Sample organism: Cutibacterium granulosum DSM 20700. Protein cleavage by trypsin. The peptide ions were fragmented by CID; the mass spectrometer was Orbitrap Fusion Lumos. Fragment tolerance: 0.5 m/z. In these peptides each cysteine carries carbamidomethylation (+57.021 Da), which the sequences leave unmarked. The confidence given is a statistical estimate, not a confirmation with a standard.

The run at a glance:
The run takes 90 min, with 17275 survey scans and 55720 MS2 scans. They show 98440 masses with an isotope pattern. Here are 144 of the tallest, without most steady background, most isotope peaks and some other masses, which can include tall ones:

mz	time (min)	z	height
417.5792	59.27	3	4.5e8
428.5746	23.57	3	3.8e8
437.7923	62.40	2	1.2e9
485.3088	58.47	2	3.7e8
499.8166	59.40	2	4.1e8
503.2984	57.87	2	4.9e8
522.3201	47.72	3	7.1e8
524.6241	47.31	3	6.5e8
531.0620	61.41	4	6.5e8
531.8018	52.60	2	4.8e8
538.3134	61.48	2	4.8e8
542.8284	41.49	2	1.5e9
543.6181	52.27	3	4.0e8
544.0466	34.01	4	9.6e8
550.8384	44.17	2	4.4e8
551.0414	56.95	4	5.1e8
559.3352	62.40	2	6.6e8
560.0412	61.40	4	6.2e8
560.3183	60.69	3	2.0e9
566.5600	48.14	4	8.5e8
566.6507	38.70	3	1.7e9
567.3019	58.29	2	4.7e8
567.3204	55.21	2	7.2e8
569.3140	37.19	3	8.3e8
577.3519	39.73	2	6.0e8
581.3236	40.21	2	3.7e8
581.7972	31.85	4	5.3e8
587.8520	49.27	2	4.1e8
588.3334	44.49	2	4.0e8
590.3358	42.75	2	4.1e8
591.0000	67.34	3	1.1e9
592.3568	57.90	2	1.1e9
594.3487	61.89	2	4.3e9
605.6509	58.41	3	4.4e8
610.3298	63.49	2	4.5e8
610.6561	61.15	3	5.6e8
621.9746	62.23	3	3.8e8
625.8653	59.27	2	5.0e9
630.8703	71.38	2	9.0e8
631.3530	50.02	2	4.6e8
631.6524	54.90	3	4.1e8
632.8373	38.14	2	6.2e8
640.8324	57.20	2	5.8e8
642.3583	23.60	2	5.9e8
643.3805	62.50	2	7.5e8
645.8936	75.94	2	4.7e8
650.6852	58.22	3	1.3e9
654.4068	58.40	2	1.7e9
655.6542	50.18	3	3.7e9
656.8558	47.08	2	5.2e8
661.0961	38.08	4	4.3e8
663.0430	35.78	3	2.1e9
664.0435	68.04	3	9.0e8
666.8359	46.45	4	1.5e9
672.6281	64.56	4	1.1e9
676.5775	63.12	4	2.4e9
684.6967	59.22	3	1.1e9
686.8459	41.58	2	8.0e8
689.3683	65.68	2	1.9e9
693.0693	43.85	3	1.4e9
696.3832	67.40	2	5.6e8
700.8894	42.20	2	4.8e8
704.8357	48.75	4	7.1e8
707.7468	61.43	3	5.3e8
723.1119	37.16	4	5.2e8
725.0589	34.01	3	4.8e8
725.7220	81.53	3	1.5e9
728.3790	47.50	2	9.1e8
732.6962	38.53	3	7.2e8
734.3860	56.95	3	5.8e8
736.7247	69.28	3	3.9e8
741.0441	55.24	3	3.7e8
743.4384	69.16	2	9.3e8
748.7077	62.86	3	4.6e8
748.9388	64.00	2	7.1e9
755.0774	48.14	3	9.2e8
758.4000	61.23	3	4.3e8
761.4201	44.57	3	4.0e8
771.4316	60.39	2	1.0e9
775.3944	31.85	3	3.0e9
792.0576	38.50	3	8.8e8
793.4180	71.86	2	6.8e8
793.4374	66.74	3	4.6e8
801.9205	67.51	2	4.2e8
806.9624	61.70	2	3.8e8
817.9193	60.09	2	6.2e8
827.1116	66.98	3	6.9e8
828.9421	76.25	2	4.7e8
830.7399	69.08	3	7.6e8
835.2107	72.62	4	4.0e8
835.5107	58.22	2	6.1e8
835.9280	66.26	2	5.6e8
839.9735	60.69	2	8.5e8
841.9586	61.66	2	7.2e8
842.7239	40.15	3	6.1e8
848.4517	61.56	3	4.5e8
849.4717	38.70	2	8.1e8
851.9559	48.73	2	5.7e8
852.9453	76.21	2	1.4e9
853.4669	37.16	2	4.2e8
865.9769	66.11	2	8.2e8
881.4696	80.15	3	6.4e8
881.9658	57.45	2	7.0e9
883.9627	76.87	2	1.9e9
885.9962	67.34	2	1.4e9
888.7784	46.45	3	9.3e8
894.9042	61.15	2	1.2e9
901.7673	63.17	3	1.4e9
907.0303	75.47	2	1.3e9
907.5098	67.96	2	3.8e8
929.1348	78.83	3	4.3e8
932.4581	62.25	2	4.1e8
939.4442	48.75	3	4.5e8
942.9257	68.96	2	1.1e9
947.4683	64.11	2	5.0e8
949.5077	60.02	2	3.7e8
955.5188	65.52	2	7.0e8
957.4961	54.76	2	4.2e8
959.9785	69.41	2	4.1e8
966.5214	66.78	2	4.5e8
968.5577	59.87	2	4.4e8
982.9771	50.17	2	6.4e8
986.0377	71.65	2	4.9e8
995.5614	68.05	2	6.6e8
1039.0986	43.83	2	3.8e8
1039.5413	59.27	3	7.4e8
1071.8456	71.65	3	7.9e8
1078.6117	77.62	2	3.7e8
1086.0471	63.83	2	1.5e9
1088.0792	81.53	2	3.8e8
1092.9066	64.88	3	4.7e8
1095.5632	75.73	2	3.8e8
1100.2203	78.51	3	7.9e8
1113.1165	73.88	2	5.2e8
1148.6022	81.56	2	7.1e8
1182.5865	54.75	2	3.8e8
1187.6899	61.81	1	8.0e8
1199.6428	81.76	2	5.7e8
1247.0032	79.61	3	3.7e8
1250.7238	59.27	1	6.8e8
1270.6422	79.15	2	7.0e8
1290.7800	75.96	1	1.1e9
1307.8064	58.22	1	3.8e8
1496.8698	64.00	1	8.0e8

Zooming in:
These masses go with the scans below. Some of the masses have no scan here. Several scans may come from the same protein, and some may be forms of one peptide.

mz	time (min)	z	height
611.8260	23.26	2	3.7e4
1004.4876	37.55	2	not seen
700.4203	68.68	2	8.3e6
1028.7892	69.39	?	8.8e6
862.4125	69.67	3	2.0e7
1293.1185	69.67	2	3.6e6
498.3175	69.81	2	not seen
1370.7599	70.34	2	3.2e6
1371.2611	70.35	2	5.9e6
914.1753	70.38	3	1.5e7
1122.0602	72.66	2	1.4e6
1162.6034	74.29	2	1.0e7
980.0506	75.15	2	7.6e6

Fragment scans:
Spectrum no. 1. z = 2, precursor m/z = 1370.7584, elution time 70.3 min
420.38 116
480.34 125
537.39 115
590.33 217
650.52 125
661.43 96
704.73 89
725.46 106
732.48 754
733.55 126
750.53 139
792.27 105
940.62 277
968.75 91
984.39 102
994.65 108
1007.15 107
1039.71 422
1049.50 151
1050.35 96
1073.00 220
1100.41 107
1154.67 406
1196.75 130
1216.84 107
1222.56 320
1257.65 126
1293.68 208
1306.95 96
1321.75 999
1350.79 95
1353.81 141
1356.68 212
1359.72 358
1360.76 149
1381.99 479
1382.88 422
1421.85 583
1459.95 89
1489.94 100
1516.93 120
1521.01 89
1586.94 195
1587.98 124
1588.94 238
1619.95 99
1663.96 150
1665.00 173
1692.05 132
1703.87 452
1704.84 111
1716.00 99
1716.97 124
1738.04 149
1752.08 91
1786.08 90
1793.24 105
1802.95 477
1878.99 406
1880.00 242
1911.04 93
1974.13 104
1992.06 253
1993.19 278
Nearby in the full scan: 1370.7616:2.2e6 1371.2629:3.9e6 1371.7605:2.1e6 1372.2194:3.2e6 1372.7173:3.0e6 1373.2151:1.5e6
Identified fragments:
- y3 +CLK, 420.38
- y5 +GI, 590.33
- y6 +A, 661.43
- y7 +A, 732.48
- y10 +TTD, 1049.50
- y13 +PNV, 1359.72
- y15 +AR, 1586.94
- y16 +E, 1716.00
- y17 +Y, 1878.99
- y18 +I, 1992.06
- b11, 1154.67
- b13 +AR, 1381.99
- b16 +PNV, 1692.05
- y18-18, 1974.13
- a13, 1353.81
- y7 13C, 733.55
- y10 13C, 1050.35
- y13 13C, 1360.76
- b13 13C, 1382.88
- y15 13C, 1587.98
- y16 13C, 1716.97
- y17 13C, 1880.00
- y18 13C, 1993.19
Top hit: VPIGVIGIIYEARPNVTTDAAGICLK [fairly confident]

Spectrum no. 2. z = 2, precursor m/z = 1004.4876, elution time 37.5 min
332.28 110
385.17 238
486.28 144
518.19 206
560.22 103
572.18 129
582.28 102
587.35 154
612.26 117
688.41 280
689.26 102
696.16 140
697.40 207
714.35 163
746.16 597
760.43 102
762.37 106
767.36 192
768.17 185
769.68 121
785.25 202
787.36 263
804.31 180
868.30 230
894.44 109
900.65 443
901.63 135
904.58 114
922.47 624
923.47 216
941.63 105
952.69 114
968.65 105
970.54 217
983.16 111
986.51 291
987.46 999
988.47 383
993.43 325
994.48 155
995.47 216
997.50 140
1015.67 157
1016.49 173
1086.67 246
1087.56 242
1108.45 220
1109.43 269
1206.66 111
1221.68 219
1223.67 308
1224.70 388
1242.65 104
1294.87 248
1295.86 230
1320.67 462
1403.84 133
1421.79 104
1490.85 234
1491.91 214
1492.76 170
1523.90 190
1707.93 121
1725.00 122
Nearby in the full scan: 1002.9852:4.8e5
Identified fragments: none made
Top hit: none found

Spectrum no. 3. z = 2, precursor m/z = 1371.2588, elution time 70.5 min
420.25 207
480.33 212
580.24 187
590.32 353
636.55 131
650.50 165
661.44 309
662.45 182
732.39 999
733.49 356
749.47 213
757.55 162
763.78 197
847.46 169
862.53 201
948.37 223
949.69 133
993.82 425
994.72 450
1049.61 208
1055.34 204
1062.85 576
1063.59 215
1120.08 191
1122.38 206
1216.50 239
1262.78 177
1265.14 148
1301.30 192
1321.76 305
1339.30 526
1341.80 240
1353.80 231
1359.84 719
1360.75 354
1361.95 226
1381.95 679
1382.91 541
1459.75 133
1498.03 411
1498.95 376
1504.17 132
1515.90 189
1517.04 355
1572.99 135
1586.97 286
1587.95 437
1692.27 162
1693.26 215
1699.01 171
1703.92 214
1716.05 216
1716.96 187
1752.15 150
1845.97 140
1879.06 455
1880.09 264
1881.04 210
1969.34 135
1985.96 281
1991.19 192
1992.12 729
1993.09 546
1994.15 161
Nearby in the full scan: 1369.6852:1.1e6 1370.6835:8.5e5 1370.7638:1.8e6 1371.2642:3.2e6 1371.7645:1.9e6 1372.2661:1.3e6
Identified fragments:
- y3 +CLK, 420.25
- y5 +GI, 590.32
- y6 +A, 661.44
- y7 +A, 732.39
- y8 +D, 847.46
- y10 +TT, 1049.61
- y12 +NV, 1262.78
- y13 +P, 1359.84
- y14 +R, 1515.90
- y15 +A, 1586.97
- y16 +E, 1716.05
- y17 +Y, 1879.06
- y18 +I, 1992.12
- y23^2, 1216.50
- b7, 636.55
- b9 +II, 862.53
- b13, 1381.95
- y13-18, 1341.80
- y16-17, 1699.01
- b19-18, 1991.19
- b8 or y14-18^2, 749.47
- y7 13C, 733.49
- y13 13C, 1360.75
- b13 13C, 1382.91
- y16 13C, 1716.96
- y17 13C, 1880.09
- y18 13C, 1993.09
Top hit: VPIGVIGIIYEARPNVTTDAAGICLK picked at isotope +1 [fairly confident]

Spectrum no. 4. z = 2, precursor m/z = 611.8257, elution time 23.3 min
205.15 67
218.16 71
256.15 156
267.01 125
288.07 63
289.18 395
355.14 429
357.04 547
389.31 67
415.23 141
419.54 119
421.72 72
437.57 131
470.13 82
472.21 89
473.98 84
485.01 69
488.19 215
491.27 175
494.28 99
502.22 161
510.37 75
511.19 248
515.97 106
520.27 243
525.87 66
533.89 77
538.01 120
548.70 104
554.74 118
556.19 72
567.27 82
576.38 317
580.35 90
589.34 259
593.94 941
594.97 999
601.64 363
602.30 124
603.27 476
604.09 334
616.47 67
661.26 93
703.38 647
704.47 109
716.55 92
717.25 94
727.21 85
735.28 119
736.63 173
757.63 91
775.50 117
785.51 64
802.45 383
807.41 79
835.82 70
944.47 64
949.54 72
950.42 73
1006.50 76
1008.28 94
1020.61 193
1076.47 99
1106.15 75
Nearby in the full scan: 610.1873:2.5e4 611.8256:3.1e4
Identified fragments:
- y2 +AK, 218.16
- y3 +A, 289.18
- y5 +AQ, 488.19
- y6 +Q, 616.47
- y7 +S, 703.38
- y8 +V, 802.45
- y9 +F, 949.54
- y10 +A, 1020.61
- b5, 520.27
- b7 +SQ, 735.28
- b11, 1076.47
- y8-17, 785.51
- b3-18, 256.15
- b5-18, 502.22
- b6-18, 589.34
- prec-18^2, 603.27
- y7 13C, 704.47
Top hit: TTAFVSQAQAAK [confident]

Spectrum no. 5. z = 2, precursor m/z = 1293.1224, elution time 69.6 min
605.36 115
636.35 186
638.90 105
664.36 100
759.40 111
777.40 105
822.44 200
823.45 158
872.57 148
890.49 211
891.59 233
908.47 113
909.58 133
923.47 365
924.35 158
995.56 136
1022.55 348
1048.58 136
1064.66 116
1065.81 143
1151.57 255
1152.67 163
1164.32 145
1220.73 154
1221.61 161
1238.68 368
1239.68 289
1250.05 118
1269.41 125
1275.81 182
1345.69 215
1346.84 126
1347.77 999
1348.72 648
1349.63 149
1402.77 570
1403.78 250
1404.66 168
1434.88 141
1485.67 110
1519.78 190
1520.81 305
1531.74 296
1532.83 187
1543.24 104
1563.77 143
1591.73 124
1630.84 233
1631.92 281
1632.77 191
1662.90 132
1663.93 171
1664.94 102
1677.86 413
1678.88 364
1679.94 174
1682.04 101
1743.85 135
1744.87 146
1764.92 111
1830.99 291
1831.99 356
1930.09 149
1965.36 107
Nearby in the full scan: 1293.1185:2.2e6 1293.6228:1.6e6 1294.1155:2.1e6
Identified fragments:
- y5, 636.35
- y7 +GE, 822.44
- y8 +T, 923.47
- y9 +V, 1022.55
- y10 +E, 1151.57
- y12 +GH, 1345.69
- y13 +G, 1402.77
- y14 +E, 1531.74
- y15 +V, 1630.84
- y16 +L, 1743.85
- y16^2, 872.57
- y17 +S, 1830.99
- y18 +V, 1930.09
- b15, 1434.88
- b16 +E, 1563.77
- b17 +V, 1662.90
- y8 13C, 924.35
- y10 13C, 1152.67
- y12 13C, 1346.84
- y13 13C, 1403.78
- y14 13C, 1532.83
- y15 13C, 1631.92
- y16 13C, 1744.87
- y17 13C, 1831.99
Top hit: AGMPADLVSLVEGGHEVTGEMMQAR [fairly confident]

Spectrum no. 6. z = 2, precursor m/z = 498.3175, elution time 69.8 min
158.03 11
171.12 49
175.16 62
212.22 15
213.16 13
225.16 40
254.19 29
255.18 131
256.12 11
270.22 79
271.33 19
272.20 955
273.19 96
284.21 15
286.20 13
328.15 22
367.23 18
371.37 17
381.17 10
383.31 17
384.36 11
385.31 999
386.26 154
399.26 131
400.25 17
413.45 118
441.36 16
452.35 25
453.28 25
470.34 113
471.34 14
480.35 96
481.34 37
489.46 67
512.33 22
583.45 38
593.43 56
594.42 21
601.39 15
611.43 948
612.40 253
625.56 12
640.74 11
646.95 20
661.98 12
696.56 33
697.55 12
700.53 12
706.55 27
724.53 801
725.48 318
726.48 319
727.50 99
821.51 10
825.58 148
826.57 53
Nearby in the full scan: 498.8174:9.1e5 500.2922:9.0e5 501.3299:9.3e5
Identified fragments:
- y1 +R, 175.16
- y2 +P, 272.20
- y3 +I, 385.31
- y5 +LL, 611.43
- y6 +D, 726.48
- y7 +V, 825.58
- y7^2, 413.45
- b2 +GL, 171.12
- b3 +V, 270.22
- b7, 724.53
- y2-18, 254.19
- y2-17, 255.18
- b5-18, 480.35
- b7-18, 706.55
- a6, 583.45
- a7, 696.56
- prec-18^2, 489.46
- y3 13C, 386.26
- y5 13C, 612.40
- b7 13C, 725.48
- y6 13C, 727.50
- y7 13C, 826.57
Top hit: GLVDLLIPR [confident]

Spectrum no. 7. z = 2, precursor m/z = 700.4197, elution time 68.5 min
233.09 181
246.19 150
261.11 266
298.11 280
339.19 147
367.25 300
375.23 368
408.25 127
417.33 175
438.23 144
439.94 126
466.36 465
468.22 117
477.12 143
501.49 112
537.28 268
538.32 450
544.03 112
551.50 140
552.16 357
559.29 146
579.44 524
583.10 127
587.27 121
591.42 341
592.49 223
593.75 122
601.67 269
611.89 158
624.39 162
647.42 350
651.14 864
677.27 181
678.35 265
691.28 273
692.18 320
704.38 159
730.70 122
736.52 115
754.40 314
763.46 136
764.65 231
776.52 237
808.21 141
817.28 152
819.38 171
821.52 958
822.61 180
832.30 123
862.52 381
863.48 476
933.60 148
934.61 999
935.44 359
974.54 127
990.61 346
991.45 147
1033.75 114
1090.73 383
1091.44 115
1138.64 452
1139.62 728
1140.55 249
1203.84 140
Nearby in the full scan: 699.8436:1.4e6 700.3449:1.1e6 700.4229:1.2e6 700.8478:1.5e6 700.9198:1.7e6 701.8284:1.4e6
Compared with scan 1, this peptide measures about 1340.68 Da lighter. Moved by the same mass: that scan's y15 to 246.19 (y2 here), y16 to 375.23 (y3 here), y17 to 538.32 (y4 here).
Identified fragments:
- y2 +AR, 246.19
- y3 +E, 375.23
- y4 +Y, 538.32
- y7 +GII, 821.52
- y8 +I, 934.61
- y9 +V, 1033.75
- y10 +G, 1090.73
- y11 +I, 1203.84
- y12^2 +P, 651.14
- b4, 367.25
- b5 +V, 466.36
- b6 +I, 579.44
- b9 +GII, 862.52
- y7 13C, 822.61
- y8 13C, 935.44
Top hit: VPIGVIGIIYEAR [confident]

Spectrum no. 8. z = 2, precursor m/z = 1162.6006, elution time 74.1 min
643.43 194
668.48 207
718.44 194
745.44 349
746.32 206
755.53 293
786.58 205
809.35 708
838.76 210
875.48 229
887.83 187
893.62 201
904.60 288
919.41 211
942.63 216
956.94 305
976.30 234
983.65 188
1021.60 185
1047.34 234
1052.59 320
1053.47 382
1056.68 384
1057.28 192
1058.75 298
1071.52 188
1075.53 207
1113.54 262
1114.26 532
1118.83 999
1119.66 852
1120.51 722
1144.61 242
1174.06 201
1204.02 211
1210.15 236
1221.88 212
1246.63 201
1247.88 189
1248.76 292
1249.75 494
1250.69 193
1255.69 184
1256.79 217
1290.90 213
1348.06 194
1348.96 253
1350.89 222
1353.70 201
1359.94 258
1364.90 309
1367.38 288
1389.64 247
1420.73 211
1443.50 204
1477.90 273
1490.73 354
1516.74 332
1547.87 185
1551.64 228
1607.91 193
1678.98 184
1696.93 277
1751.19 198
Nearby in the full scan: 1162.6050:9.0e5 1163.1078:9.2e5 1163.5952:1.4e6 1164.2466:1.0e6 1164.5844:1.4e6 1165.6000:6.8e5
Identified fragments:
- y7, 745.44
- y9 +YL, 1021.60
- y11 +AE, 1221.88
- y12 +E, 1350.89
- y19^2, 1056.68
- y7 13C, 746.32
Top hit: IVPATAEEYEAEYLSLDLAVK [tentative]

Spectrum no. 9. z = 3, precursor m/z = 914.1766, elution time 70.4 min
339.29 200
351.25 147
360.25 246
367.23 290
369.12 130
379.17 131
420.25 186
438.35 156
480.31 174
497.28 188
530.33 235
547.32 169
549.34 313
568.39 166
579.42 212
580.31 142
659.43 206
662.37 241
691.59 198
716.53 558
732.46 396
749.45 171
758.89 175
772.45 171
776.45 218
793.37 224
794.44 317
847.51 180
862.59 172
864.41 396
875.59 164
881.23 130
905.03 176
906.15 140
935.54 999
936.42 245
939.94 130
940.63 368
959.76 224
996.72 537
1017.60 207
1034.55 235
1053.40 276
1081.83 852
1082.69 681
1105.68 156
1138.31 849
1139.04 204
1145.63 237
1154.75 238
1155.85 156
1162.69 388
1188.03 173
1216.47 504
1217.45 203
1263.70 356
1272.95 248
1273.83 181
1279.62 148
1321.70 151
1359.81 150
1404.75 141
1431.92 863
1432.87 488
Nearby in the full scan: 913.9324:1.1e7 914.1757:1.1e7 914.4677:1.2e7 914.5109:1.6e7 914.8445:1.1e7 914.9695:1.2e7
The same neutral mass as scan 1, at another charge and at about the same time. Recurring here: scan 1's b11, y3, y7 and y13.
Identified fragments:
- y3 +CLK, 420.25
- y7, 732.46
- y8 +D, 847.51
- y13, 1359.81
- y14^2 +R, 758.89
- y17^2 +YEA, 939.94
- y18^2 +I, 996.72
- y19^2 +I, 1053.40
- y20^2 +G, 1081.83
- y21^2 +I, 1138.31
- y22^2 +V, 1188.03
- y23^2 +G, 1216.47
- y24^2 +I, 1272.95
- y25^2 +P, 1321.70
- b4, 367.23
- b6 +VI, 579.42
- b8 +GI, 749.45
- b9 +I, 862.59
- b11 +YE, 1154.75
- b13^2 +AR, 691.59
- a4, 339.29
- a5, 438.35
- b11 13C, 1155.85
Top hit: VPIGVIGIIYEARPNVTTDAAGICLK [confident]

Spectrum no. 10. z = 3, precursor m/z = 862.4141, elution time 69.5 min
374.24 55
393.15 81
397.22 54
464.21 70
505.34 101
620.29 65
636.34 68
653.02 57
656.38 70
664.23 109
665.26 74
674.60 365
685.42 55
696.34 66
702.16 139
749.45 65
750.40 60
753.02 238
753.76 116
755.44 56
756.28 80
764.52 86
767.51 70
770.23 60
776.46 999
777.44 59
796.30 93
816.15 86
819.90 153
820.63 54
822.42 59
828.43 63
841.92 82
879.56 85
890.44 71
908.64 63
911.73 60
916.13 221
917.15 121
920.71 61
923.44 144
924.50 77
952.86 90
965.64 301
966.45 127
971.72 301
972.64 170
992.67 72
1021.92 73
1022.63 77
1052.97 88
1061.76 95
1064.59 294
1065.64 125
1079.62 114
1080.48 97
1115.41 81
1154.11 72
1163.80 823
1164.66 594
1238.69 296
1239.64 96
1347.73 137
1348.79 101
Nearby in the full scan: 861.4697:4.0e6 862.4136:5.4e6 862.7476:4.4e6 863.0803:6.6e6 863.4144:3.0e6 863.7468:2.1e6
Same neutral mass as scan 5, at another charge and at about the same time. The peaks in common include that scan's y5, y7 and y8.
Identified fragments:
- y3 +QAR, 374.24
- y4 +M, 505.34
- y5 +M, 636.34
- y7 +GE, 822.42
- y8 +T, 923.44
- y13^2, 702.16
- y15^2 +VE, 816.15
- y17^2 +SL, 916.13
- y18^2 +V, 965.64
- y19^2 +L, 1021.92
- y20^2 +D, 1079.62
- y21^2 +A, 1115.41
- y22^2 +P, 1163.80
- y22^3, 776.46
- y23^3 +M, 819.90
- b7, 656.38
- b8 +V, 755.44
- y8 13C, 924.50
Top hit: AGMPADLVSLVEGGHEVTGEMMQAR [confident]

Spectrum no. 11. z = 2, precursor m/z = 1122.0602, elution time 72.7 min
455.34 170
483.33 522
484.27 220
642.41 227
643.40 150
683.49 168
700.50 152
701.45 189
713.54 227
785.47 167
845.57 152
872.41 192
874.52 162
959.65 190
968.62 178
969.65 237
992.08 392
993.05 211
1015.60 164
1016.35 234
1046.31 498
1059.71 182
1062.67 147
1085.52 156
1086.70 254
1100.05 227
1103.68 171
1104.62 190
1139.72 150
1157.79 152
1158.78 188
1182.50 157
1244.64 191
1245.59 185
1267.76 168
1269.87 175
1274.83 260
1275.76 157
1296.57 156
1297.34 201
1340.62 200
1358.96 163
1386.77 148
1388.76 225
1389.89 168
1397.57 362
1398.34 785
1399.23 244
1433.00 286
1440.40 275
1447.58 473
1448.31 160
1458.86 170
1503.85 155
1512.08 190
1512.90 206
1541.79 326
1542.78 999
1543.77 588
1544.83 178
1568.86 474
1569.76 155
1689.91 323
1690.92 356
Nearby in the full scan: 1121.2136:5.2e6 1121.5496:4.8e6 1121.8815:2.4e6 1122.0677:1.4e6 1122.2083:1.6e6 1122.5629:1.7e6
Identified fragments:
- y11, 1274.83
- y13 +AL, 1458.86
- b8, 785.47
- b10 +AL, 969.65
- b15, 1512.90
- y6-18, 713.54
- y11 13C, 1275.76
Top hit: GAAVDAHYALEAMVLEVEQAR [tentative]

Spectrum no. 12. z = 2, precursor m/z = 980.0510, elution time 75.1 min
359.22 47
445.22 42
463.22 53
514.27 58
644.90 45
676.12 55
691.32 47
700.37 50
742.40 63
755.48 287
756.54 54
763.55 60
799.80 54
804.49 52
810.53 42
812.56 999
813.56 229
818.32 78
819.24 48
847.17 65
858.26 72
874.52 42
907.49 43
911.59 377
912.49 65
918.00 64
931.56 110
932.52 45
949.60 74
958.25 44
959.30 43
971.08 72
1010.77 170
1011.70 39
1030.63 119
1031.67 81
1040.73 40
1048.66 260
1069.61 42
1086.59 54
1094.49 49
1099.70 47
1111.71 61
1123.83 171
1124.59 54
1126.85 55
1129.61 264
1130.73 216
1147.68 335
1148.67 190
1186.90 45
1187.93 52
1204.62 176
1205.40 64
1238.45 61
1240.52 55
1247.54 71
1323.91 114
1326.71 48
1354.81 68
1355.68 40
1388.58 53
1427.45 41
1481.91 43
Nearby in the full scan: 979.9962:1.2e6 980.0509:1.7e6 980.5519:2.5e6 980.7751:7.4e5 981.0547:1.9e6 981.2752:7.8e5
Identified fragments:
- y6, 755.48
- y7 +G, 812.56
- y8 +V, 911.59
- y9 +V, 1010.77
- y10 +L, 1123.83
- y12 +SL, 1323.91
- y14 +GT, 1481.91
- b10, 949.60
- b11 +V, 1048.66
- b12 +V, 1147.68
- b13 +G, 1204.62
- b10-18, 931.56
- b11-18, 1030.63
- b12-18, 1129.61
- y6 13C, 756.54
- y7 13C, 813.56
- y8 13C, 912.49
- b10-18 13C, 932.52
- y9 13C, 1011.70
- b11-18 13C, 1031.67
- b12-18 13C, 1130.73
- b12 13C, 1148.67
Top hit: SGSVFGTSLLVVGPEQLLR [fairly confident]

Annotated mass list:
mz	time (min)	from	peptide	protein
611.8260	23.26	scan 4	TTAFVSQAQAAK	proA
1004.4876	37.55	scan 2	unassigned	-
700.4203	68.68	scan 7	VPIGVIGIIYEAR	proA
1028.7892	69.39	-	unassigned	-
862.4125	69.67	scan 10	AGMPADLVSLVEGGHEVTGEMMQAR	proA
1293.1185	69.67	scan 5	AGMPADLVSLVEGGHEVTGEMMQAR	proA
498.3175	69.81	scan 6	GLVDLLIPR	proA
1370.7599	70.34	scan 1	VPIGVIGIIYEARPNVTTDAAGICLK	proA
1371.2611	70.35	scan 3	VPIGVIGIIYEARPNVTTDAAGICLK picked at isotope +1	proA
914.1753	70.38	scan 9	VPIGVIGIIYEARPNVTTDAAGICLK	proA
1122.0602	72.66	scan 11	GAAVDAHYALEAMVLEVEQAR (uncertain)	DNA-directed DNA polymerase (U1F8Z0), if the peptide is right
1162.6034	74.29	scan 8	IVPATAEEYEAEYLSLDLAVK (uncertain)	proA, if the peptide is right
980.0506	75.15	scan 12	SGSVFGTSLLVVGPEQLLR	DNA-directed DNA polymerase (U1F8Z0)

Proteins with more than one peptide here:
- Scans 1, 3, 4, 5, 6, 7, 9 and 10: 5 peptides of Gamma-glutamyl phosphate reductase (proA, A0A9X5LU06). These scans cover residues 2-13, 113-138 and 169-202 of its 415 residues. Scan 8 may belong here too.